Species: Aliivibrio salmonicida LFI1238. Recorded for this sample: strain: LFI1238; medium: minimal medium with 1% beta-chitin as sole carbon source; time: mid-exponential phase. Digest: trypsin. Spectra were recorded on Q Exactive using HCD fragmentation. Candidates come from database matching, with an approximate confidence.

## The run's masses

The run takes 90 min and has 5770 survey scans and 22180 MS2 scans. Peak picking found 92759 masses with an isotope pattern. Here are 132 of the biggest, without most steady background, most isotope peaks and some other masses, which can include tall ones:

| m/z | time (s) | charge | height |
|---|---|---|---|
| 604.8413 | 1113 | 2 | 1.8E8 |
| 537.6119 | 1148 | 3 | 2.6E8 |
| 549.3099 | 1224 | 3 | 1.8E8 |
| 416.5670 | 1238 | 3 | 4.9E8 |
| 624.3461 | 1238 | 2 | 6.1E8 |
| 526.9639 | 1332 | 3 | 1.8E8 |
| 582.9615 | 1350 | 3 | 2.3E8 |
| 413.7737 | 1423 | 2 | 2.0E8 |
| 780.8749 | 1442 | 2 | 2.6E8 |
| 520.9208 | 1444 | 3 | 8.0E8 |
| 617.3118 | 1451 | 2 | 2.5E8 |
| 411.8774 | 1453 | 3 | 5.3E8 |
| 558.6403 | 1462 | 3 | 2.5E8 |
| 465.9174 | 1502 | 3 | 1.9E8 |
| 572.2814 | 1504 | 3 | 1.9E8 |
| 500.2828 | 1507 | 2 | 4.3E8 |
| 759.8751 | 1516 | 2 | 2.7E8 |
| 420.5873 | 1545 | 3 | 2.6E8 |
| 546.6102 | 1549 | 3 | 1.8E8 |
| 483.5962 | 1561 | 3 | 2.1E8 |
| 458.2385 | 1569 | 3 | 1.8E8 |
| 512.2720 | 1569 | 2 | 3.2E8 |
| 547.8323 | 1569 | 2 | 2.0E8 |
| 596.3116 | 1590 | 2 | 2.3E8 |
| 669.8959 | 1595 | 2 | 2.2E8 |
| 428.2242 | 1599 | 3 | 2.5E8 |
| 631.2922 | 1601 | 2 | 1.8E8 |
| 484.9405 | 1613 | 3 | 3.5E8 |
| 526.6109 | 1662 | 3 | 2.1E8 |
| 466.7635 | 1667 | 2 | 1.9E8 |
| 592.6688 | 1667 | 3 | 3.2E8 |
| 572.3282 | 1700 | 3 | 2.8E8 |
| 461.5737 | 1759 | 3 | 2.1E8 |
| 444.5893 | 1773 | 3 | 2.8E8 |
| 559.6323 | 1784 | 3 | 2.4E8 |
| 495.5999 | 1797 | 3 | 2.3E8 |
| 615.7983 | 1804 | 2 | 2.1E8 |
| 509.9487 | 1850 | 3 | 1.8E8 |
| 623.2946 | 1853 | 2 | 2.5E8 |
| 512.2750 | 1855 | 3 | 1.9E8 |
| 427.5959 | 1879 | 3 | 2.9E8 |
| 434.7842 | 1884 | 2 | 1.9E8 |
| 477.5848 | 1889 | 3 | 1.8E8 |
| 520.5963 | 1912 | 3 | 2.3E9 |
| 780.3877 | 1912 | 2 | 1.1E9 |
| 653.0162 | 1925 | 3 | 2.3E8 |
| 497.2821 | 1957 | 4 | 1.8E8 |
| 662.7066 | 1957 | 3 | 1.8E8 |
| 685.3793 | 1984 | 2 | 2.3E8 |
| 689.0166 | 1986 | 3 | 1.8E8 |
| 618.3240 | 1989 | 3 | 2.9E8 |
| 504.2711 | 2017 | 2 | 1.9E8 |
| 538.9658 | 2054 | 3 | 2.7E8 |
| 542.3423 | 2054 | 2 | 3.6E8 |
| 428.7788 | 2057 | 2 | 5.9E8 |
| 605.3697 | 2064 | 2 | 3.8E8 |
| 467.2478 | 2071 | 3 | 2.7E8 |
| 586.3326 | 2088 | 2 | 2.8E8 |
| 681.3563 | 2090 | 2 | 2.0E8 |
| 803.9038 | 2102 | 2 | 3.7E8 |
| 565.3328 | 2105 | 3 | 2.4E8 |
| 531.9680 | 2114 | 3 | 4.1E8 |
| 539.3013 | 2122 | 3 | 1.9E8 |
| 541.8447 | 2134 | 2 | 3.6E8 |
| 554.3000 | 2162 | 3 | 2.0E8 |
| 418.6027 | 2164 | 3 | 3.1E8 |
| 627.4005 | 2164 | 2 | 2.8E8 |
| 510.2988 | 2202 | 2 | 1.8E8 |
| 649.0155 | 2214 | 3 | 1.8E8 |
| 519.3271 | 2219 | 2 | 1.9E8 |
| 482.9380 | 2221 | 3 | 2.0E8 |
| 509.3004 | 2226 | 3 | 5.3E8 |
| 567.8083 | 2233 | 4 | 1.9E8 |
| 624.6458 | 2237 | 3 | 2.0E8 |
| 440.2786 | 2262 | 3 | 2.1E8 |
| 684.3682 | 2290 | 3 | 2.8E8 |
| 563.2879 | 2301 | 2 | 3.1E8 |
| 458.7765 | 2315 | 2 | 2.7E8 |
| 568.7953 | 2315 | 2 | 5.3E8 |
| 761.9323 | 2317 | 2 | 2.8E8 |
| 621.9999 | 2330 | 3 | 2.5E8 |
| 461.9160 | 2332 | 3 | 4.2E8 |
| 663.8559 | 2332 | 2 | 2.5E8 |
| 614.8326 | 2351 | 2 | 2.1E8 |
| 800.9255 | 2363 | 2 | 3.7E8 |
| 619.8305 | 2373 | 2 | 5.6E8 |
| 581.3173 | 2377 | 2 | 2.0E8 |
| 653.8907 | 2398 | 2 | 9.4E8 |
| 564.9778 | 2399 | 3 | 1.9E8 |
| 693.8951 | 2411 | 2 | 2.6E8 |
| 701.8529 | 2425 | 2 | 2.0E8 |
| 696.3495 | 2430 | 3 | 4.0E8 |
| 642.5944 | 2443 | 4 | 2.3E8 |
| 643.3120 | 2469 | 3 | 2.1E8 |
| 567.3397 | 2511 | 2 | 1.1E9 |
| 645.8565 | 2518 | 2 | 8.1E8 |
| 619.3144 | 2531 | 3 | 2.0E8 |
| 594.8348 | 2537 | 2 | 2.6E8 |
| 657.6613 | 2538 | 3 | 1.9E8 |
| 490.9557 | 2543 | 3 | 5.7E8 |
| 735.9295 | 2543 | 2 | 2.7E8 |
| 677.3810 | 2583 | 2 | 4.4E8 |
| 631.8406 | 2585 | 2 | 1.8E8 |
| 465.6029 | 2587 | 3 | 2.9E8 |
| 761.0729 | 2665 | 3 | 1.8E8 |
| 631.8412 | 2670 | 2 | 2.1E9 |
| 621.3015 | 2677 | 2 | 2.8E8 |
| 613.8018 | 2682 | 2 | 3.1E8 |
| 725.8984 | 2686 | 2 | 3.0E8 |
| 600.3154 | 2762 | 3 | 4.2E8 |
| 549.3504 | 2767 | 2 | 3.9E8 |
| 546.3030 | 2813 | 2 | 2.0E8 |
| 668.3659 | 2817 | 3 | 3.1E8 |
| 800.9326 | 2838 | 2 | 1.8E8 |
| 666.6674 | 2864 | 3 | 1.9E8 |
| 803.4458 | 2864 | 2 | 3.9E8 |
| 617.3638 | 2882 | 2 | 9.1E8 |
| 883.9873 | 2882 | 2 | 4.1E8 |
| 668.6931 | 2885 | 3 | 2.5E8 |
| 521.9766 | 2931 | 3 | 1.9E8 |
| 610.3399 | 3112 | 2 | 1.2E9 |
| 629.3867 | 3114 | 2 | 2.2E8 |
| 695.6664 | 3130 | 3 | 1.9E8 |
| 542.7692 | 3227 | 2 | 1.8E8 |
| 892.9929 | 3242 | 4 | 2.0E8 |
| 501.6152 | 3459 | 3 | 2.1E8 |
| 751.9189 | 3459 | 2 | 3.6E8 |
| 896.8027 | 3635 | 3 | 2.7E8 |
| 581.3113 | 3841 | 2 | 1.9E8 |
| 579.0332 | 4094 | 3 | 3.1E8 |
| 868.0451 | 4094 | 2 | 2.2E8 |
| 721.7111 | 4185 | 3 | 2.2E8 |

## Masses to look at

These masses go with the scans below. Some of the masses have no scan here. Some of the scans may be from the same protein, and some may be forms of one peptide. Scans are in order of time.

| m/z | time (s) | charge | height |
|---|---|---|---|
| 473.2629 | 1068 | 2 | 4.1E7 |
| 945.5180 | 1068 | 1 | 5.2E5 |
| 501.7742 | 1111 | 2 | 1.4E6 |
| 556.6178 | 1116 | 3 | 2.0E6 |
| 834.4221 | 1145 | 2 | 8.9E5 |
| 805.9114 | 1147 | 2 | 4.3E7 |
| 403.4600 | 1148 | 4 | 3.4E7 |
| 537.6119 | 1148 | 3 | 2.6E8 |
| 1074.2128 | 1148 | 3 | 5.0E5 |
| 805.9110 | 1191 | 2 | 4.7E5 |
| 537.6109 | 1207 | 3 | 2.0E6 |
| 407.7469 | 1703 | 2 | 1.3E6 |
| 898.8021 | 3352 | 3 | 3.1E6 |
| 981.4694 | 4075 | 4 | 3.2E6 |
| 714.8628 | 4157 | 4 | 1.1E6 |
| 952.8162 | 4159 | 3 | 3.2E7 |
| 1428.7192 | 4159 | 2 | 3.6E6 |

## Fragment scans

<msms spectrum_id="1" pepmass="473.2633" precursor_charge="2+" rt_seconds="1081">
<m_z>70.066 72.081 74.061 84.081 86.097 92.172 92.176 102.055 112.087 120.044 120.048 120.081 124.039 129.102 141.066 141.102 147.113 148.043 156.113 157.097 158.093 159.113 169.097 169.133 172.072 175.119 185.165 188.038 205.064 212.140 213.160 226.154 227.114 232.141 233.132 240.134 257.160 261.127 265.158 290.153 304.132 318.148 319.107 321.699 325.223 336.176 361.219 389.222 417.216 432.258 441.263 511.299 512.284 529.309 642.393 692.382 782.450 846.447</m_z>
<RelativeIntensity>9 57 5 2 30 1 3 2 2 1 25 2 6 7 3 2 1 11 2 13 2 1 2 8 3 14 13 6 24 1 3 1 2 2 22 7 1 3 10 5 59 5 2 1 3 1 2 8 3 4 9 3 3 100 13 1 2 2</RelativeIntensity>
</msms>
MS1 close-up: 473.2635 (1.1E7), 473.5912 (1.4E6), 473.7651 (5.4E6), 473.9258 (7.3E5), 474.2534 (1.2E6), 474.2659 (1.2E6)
Ions assigned: 70.066 -> immonium P; 72.081 -> immonium V; 86.097 -> immonium L/I; 112.087 -> immonium R-NH3; 129.102 -> a2+; 141.102 -> int. PA-CO; 157.097 -> b2+; 158.093 -> y1-NH3+; 169.097 -> int. PA; 175.119 -> y1+; 205.064 -> int. GM[+15.9949]; 233.132 -> int. M[+15.9949]I-CO; 240.134 -> b3-CH4SO+; 257.160 -> y2-NH3+; 261.127 -> int. M[+15.9949]I; 265.158 -> y5++; 304.132 -> b3+; 318.148 -> int. GM[+15.9949]I; 321.699 -> y6++; 361.219 -> y3+; 389.222 -> a4+; 417.216 -> b4+; 432.258 -> y4+; 441.263 -> parent-CH4SO++; 511.299 -> y5-H2O+; 512.284 -> y5-NH3+; 529.309 -> y5+; 642.393 -> y6+; 782.450 -> y8-CH4SO+; 846.447 -> y8+
Sequence: VGM[+15.9949]IPASVR, 0.99
Source protein: Alanine dehydrogenase (aladh, B6ENN0)

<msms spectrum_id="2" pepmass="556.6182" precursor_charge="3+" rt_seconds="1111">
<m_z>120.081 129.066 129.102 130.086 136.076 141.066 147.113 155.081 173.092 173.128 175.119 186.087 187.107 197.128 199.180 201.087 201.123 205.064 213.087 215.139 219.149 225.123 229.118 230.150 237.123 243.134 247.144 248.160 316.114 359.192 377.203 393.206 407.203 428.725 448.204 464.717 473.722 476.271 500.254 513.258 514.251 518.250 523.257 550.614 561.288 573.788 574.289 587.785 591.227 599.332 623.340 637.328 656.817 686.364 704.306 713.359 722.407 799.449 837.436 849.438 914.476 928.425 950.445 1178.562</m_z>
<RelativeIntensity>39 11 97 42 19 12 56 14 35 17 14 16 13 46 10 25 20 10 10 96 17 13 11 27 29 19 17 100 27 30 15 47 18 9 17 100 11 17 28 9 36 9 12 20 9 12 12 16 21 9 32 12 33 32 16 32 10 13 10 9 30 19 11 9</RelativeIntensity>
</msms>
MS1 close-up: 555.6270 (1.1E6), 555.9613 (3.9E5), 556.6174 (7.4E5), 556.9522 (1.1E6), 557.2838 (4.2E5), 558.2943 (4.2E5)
Ions assigned: 120.081 -> immonium F; 129.102 -> y1-H2O+; 130.086 -> y1-NH3+; 147.113 -> y1+; 173.128 -> int. IS-CO; 201.123 -> int. IS; 215.139 -> a2+; 219.149 -> int. VF-CO; 225.123 -> b2-H2O+; 229.118 -> int. VE; 230.150 -> y2-H2O+; 243.134 -> b2+; 247.144 -> int. VF; 248.160 -> y2+; 359.192 -> y3-H2O+; 377.203 -> y3+; 407.203 -> b7-H2O++; 464.717 -> b8-H2O++; 473.722 -> b8++; 476.271 -> y4+; 514.251 -> b9-H2O++; 523.257 -> b9++; 550.614 -> parent-H2O+++; 587.785 -> b10-H2O++; 623.340 -> y5+; 637.328 -> b6+; 656.817 -> y11++; 713.359 -> y12++; 722.407 -> y6+; 837.436 -> y7+; 928.425 -> b8-H2O+
Sequence: ELISHGH[+57.0215]DVFVETK, 0.45; or ELISH[+57.0215]GHDVFVETK, 0.25
The site of the modification is ambiguous.
Source protein: Alanine dehydrogenase (aladh, B6ENN0), if the peptide is right

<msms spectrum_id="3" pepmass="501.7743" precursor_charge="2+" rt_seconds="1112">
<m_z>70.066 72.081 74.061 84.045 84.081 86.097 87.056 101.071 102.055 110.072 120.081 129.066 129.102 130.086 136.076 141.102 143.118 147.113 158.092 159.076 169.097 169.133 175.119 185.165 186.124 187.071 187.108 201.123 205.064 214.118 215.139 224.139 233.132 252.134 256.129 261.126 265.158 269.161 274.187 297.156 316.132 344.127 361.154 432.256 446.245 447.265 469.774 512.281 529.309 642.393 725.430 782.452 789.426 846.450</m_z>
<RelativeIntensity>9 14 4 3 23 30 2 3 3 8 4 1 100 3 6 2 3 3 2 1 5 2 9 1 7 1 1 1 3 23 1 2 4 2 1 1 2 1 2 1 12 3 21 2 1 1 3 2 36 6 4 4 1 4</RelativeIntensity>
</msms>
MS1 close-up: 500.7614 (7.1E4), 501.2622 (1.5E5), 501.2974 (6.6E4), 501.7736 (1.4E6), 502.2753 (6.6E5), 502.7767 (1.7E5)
Against scan 1, this peptide measures about 57.02 Da heavier. Shared peaks include that scan's y1+, y4+, y5+, y5++, y6+ and y8+. Moved by the same mass: scan 1's b2+ to 214.118, b3+ to 361.154.
Ions assigned: 70.066 -> immonium P; 72.081 -> immonium V; 86.097 -> immonium L/I; 129.102 -> a1+; 141.102 -> int. PA-CO; 158.092 -> y1-NH3+; 159.076 -> int. AS; 169.097 -> int. PA; 175.119 -> y1+; 186.124 -> a2+; 187.108 -> int. SV; 205.064 -> int. GM[+15.9949]; 214.118 -> b2+; 233.132 -> int. M[+15.9949]I-CO; 256.129 -> int. PAS; 261.126 -> int. M[+15.9949]I; 265.158 -> y5++; 274.187 -> y2+; 297.156 -> b3-CH4SO+; 361.154 -> b3+; 432.256 -> y4+; 469.774 -> parent-CH4SO++; 512.281 -> y5-NH3+; 529.309 -> y5+; 642.393 -> y6+; 725.430 -> y7-CH4SO+; 782.452 -> y8-CH4SO+; 789.426 -> y7+; 846.450 -> y8+
Sequence: [+57.0215]-VGM[+15.9949]IPASVR, 0.85
Source protein: Alanine dehydrogenase (aladh, B6ENN0)

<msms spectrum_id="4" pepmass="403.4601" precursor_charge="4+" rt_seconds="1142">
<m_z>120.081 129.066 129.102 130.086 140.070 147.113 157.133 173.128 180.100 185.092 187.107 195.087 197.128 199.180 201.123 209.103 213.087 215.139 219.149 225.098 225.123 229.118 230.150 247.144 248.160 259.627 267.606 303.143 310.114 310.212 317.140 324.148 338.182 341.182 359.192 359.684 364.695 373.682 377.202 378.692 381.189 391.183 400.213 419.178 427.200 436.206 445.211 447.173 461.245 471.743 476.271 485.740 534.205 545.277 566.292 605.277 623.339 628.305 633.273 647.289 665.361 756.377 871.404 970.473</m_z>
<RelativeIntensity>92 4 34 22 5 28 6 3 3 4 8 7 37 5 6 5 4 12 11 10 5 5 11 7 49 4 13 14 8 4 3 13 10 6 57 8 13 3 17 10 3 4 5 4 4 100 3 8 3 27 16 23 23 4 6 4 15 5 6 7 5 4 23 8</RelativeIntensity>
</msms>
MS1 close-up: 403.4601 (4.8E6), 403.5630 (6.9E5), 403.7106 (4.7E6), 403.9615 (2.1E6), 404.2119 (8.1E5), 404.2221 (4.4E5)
Ions assigned: 120.081 -> immonium F; 129.102 -> y1-H2O+; 130.086 -> y1-NH3+; 147.113 -> y1+; 173.128 -> int. IS-CO; 180.100 -> y3-H2O++; 195.087 -> int. HG; 201.123 -> int. IS; 215.139 -> a2+; 219.149 -> int. VF-CO; 225.098 -> int. SH; 225.123 -> b2-H2O+; 229.118 -> int. VE; 230.150 -> y2-H2O+; 247.144 -> int. VF; 248.160 -> y2+; 310.114 -> int. GHD; 338.182 -> int. ISH; 359.192 -> y3-H2O+; 377.202 -> y3+; 378.692 -> b7-H2O++; 419.178 -> int. SHGH; 436.206 -> b8-H2O++; 445.211 -> b8++; 447.173 -> int. HGHD; 476.271 -> y4+; 485.740 -> b9-H2O++; 623.339 -> y5+; 628.305 -> y11++; 756.377 -> b7-H2O+; 871.404 -> b8-H2O+; 970.473 -> b9-H2O+
Sequence: ELISHGHDVFVETK, 0.99
Source protein: Alanine dehydrogenase (aladh, B6ENN0)

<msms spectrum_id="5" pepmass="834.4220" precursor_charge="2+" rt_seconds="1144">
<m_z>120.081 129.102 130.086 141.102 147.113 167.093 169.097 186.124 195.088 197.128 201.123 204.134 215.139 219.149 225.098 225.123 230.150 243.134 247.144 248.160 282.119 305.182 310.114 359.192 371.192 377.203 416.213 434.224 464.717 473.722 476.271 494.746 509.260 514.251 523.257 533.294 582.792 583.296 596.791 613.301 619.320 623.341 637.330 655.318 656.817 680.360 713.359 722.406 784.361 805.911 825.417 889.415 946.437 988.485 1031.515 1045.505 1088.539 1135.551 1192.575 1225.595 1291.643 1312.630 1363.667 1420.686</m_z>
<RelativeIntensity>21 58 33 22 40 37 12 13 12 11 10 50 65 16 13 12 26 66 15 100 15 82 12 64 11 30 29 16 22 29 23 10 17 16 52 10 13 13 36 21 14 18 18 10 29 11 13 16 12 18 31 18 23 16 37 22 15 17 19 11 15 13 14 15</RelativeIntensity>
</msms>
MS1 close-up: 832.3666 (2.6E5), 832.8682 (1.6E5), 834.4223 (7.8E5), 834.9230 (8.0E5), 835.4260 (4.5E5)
Ions assigned: 120.081 -> immonium F; 129.102 -> y1-H2O+; 130.086 -> y1-NH3+; 147.113 -> y1+; 167.093 -> int. GH-CO; 195.088 -> int. GH; 201.123 -> int. IS; 215.139 -> a2+; 219.149 -> int. VF-CO; 225.123 -> b2-H2O+; 230.150 -> y2-H2O+; 243.134 -> b2+; 247.144 -> int. VF; 248.160 -> y2+; 282.119 -> int. SH[+57.0215]; 310.114 -> int. GHD; 359.192 -> y3-H2O+; 377.203 -> y3+; 416.213 -> b7++; 464.717 -> b8-H2O++; 473.722 -> b8++; 476.271 -> y4+; 514.251 -> b9-H2O++; 523.257 -> b9++; 596.791 -> b10++; 613.301 -> y10++; 619.320 -> b5-H2O+; 623.341 -> y5+; 637.330 -> b5+; 656.817 -> y11++; 713.359 -> y12++; 722.406 -> y6+; 825.417 -> parent-H2O++; 946.437 -> b8+; 1031.515 -> y9+; 1045.505 -> b9+; 1192.575 -> b10+; 1225.595 -> y10+; 1291.643 -> b11+; 1312.630 -> y11+; 1420.686 -> b12+
Sequence: ELISH[+57.0215]GHDVFVETK, 0.40; or ELISHGH[+57.0215]DVFVETK, 0.30
The site of the modification is ambiguous.
Source protein: Alanine dehydrogenase (aladh, B6ENN0), if the peptide is right

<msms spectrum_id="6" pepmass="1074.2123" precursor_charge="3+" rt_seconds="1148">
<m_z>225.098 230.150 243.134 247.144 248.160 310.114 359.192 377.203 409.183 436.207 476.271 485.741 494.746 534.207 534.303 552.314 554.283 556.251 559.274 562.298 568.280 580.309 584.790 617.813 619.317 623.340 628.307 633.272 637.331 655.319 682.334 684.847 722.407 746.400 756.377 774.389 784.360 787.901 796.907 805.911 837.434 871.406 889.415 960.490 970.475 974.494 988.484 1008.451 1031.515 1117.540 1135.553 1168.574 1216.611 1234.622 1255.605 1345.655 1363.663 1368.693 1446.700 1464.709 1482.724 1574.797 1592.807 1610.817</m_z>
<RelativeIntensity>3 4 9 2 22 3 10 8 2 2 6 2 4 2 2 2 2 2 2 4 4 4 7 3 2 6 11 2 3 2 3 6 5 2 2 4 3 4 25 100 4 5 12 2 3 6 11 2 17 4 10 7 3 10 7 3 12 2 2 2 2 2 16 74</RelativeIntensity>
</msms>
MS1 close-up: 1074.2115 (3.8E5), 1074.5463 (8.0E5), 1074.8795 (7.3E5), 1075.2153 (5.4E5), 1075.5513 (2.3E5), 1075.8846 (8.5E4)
Against scan 4, the neutral mass is about 1609.80 Da heavier. The peaks in common include that scan's y2+, y3+, y4+, y5+ and y11++.
Ions assigned: 225.098 -> int. SH; 230.150 -> y2-H2O+; 243.134 -> int. EL; 247.144 -> int. VF; 248.160 -> y2+; 310.114 -> int. GHD; 359.192 -> y3-H2O+; 377.203 -> y3+; 409.183 -> int. GHDV; 476.271 -> y4+; 584.790 -> y10++; 623.340 -> y5+; 628.307 -> y11++; 684.847 -> y12++; 722.407 -> y6+; 796.907 -> b14-H2O++; 805.911 -> b14++; 837.434 -> y7+; 974.494 -> y8+; 1031.515 -> y9+; 1168.574 -> y10+; 1255.605 -> y11+; 1368.693 -> y12+; 1592.807 -> b14-H2O+; 1610.817 -> b14+
Sequence: NHEYRVGMIPASVRELISHGHDVFVETK, 0.90
Source protein: Alanine dehydrogenase (aladh, B6ENN0)

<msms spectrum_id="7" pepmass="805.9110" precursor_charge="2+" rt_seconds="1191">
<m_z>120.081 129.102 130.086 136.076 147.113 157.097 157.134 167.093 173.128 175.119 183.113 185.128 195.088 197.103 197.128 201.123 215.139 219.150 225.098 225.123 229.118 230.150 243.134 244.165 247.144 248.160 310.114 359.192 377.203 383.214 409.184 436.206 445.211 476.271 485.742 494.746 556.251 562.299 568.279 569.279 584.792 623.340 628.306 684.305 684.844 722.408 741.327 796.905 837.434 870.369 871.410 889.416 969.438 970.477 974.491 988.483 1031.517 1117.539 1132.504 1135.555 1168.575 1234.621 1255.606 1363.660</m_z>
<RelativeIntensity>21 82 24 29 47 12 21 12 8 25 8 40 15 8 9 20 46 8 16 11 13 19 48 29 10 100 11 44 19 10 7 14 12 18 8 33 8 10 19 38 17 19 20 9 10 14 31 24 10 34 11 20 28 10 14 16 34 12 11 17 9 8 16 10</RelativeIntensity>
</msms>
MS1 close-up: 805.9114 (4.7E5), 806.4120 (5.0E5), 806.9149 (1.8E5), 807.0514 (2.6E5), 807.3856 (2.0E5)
The same neutral mass as scan 4, at another charge. Shared peaks include that scan's b8++, y1+, y2+, y3+, y4+, y5+ and y11++.
Ions assigned: 120.081 -> immonium F; 129.102 -> y1-H2O+; 130.086 -> y1-NH3+; 147.113 -> y1+; 167.093 -> int. HG-CO; 173.128 -> int. IS-CO; 183.113 -> int. IS-H2O; 195.088 -> int. HG; 197.103 -> int. SH-CO; 201.123 -> int. IS; 215.139 -> a2+; 219.150 -> int. VF-CO; 225.098 -> int. SH; 225.123 -> b2-H2O+; 229.118 -> int. VE; 230.150 -> y2-H2O+; 243.134 -> b2+; 247.144 -> int. VF; 248.160 -> y2+; 310.114 -> int. GHD; 359.192 -> y3-H2O+; 377.203 -> y3+; 409.184 -> int. GHDV; 436.206 -> b8-H2O++; 445.211 -> b8++; 476.271 -> y4+; 485.742 -> b9-H2O++; 494.746 -> b9++; 562.299 -> b5-H2O+; 568.279 -> b10++; 584.792 -> y10++; 623.340 -> y5+; 628.306 -> y11++; 684.844 -> y12++; 722.408 -> y6+; 796.905 -> parent-H2O++; 837.434 -> y7+; 871.410 -> b8-H2O+; 889.416 -> b8+; 970.477 -> b9-H2O+; 974.491 -> y8+; 988.483 -> b9+; 1031.517 -> y9+; 1117.539 -> b10-H2O+; 1135.555 -> b10+; 1168.575 -> y10+; 1234.621 -> b11+; 1255.606 -> y11+; 1363.660 -> b12+
Sequence: ELISHGHDVFVETK, 0.99
Source protein: Alanine dehydrogenase (aladh, B6ENN0)

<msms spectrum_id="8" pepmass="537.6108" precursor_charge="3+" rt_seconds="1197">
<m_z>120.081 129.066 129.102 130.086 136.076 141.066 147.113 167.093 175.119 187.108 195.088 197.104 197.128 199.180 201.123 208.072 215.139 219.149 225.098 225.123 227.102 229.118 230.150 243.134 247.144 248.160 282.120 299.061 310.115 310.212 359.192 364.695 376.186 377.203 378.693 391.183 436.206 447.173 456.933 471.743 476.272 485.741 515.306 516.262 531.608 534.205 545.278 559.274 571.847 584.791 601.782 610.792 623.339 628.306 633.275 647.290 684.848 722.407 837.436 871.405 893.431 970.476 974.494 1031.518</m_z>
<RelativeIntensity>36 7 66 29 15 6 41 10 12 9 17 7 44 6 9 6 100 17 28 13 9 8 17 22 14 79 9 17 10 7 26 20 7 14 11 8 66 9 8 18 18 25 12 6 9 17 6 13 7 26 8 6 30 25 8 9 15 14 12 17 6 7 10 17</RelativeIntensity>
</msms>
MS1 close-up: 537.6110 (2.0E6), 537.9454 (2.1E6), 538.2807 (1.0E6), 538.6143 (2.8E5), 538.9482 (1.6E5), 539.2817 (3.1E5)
The same neutral mass as scan 4, in a different charge state. Shared peaks include that scan's y1+, y2+, y3+, y4+, y5+ and y11++.
Ions assigned: 120.081 -> immonium F; 129.102 -> y1-H2O+; 130.086 -> y1-NH3+; 147.113 -> y1+; 167.093 -> int. HG-CO; 195.088 -> int. HG; 197.104 -> int. SH-CO; 201.123 -> int. IS; 215.139 -> a2+; 219.149 -> int. VF-CO; 225.098 -> int. SH; 225.123 -> b2-H2O+; 229.118 -> int. VE; 230.150 -> y2-H2O+; 243.134 -> b2+; 247.144 -> int. VF; 248.160 -> y2+; 282.120 -> int. SHG; 310.115 -> int. GHD; 359.192 -> y3-H2O+; 376.186 -> int. FVE; 377.203 -> y3+; 378.693 -> b7-H2O++; 436.206 -> b8-H2O++; 447.173 -> int. HGHD; 476.272 -> y4+; 485.741 -> b9-H2O++; 516.262 -> y9++; 531.608 -> parent-H2O+++; 559.274 -> b10-H2O++; 584.791 -> y10++; 623.339 -> y5+; 628.306 -> y11++; 684.848 -> y12++; 722.407 -> y6+; 837.436 -> y7+; 871.405 -> b8-H2O+; 970.476 -> b9-H2O+; 974.494 -> y8+; 1031.518 -> y9+
Sequence: ELISHGHDVFVETK, 0.99
Source protein: Alanine dehydrogenase (aladh, B6ENN0)

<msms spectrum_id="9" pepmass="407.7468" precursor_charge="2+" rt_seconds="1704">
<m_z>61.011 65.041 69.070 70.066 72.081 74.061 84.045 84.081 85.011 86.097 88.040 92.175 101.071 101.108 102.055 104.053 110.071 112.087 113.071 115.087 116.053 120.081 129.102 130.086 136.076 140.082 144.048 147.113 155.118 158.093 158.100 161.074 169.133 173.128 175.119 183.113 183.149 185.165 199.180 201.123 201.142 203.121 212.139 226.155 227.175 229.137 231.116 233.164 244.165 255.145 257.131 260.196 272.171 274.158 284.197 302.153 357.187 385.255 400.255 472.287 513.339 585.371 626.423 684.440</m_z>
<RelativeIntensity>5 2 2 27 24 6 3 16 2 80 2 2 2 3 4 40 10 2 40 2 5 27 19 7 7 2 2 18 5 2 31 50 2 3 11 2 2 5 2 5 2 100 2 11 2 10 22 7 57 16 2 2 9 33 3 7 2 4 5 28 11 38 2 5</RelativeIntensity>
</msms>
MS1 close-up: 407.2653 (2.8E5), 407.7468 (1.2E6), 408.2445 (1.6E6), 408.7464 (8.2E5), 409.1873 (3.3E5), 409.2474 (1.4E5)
Ions assigned: 70.066 -> immonium P; 72.081 -> immonium V; 84.081 -> immonium K-NH3; 86.097 -> immonium L/I; 101.108 -> immonium K; 104.053 -> immonium M; 129.102 -> y1-H2O+; 130.086 -> y1-NH3+; 147.113 -> y1+; 161.074 -> a1+; 199.180 -> int. II-CO; 226.155 -> y2-H2O+; 227.175 -> int. II; 244.165 -> y2+; 274.158 -> a2+; 284.197 -> int. IIG; 302.153 -> b2+; 400.255 -> y4+; 513.339 -> y5+; 626.423 -> y6+
Sequence: [+57.0215]-MIIGVPK, 0.90
Source protein: Alanine dehydrogenase (aladh, B6ENN0)

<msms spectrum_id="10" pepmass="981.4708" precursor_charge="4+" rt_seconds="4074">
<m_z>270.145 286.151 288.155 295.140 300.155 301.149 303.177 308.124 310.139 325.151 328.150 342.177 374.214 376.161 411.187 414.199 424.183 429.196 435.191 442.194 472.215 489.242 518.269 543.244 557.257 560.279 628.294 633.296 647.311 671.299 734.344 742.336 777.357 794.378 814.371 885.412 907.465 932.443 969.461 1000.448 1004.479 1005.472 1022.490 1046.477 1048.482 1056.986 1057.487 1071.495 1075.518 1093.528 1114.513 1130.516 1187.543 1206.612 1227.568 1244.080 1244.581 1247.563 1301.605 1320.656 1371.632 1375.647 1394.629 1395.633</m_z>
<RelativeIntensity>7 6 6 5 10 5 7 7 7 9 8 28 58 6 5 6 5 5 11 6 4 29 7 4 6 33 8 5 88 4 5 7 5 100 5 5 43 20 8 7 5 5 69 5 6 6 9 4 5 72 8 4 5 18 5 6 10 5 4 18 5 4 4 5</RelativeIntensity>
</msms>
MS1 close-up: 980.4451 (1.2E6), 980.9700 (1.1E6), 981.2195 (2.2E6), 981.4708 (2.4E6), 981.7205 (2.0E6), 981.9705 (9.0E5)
Ions assigned: no assignments
Sequence: unknown

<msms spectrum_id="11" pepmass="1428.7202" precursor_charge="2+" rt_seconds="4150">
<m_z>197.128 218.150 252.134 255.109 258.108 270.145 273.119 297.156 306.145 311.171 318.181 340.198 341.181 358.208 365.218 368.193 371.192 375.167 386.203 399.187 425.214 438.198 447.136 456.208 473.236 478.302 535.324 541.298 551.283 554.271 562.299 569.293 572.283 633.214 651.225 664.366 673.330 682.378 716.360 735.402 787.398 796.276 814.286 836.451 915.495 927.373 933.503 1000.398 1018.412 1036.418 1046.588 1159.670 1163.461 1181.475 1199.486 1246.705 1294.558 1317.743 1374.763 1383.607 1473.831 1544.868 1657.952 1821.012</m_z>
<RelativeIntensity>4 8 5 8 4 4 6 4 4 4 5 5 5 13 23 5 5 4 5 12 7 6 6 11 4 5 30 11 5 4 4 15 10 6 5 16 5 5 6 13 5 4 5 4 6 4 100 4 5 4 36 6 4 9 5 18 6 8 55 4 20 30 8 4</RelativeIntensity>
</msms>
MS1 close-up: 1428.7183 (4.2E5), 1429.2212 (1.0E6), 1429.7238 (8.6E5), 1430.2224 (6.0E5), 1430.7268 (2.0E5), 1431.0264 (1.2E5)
Ions assigned: 218.150 -> y2+; 252.134 -> int. PTA-H2O; 255.109 -> b4-H2O+; 258.108 -> int. AEG; 270.145 -> int. PTA; 273.119 -> b4+; 306.145 -> int. GFT; 318.181 -> int. IGF; 358.208 -> a5+; 365.218 -> y3+; 368.193 -> b5-H2O+; 371.192 -> int. AEGI; 386.203 -> b5+; 399.187 -> int. PTAE; 425.214 -> b6-H2O+; 447.136 -> int. TDDD; 456.208 -> int. PTAEG; 478.302 -> y4+; 535.324 -> y5+; 569.293 -> int. PTAEGI; 572.283 -> b7-H2O+; 664.366 -> y6+; 673.330 -> b8-H2O+; 735.402 -> y7+; 836.451 -> y8+; 915.495 -> y9-H2O+; 933.503 -> y9+; 1018.412 -> b11-H2O+; 1036.418 -> b11+; 1046.588 -> y10+; 1159.670 -> y11+; 1181.475 -> b12-H2O+; 1199.486 -> b12+; 1246.705 -> y12+; 1294.558 -> b13-H2O+; 1317.743 -> y13+; 1374.763 -> y14+; 1383.607 -> b14+; 1473.831 -> y15+; 1544.868 -> y16+; 1657.952 -> y17+; 1821.012 -> y18+
Sequence: AGSGIGFTDDDYIAVGASILPTAEGIFAK, 0.99
Source protein: Alanine dehydrogenase (aladh, B6ENN0)

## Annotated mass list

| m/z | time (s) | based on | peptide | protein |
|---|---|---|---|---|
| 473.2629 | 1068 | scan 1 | VGM[+15.9949]IPASVR | aladh |
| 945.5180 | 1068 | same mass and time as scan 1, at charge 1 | VGM[+15.9949]IPASVR | aladh |
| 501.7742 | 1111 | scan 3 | [+57.0215]-VGM[+15.9949]IPASVR | aladh |
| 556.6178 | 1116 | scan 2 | ELISHGH[+57.0215]DVFVETK (only a guess) | aladh, if the peptide is right |
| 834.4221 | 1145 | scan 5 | ELISH[+57.0215]GHDVFVETK (only a guess) | aladh, if the peptide is right |
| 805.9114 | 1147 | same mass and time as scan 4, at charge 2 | ELISHGHDVFVETK | aladh |
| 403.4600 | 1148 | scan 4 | ELISHGHDVFVETK | aladh |
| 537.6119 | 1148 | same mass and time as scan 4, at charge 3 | ELISHGHDVFVETK | aladh |
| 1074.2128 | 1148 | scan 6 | NHEYRVGMIPASVRELISHGHDVFVETK | aladh |
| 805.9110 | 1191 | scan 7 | ELISHGHDVFVETK | aladh |
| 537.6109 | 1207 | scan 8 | ELISHGHDVFVETK | aladh |
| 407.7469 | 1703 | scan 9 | [+57.0215]-MIIGVPK | aladh |
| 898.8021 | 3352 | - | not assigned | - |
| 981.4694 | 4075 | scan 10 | not assigned | - |
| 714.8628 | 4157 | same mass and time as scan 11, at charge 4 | AGSGIGFTDDDYIAVGASILPTAEGIFAK | aladh |
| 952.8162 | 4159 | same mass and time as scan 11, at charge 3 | AGSGIGFTDDDYIAVGASILPTAEGIFAK | aladh |
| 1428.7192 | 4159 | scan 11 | AGSGIGFTDDDYIAVGASILPTAEGIFAK | aladh |

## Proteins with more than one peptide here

- Scans 1, 3, 4, 6, 7, 8, 9 and 11: 5 peptides of Alanine dehydrogenase (aladh, B6ENN0). These scans cover residues 1-7 and 11-67 of its 372 residues. Scans 2 and 5 may belong here too.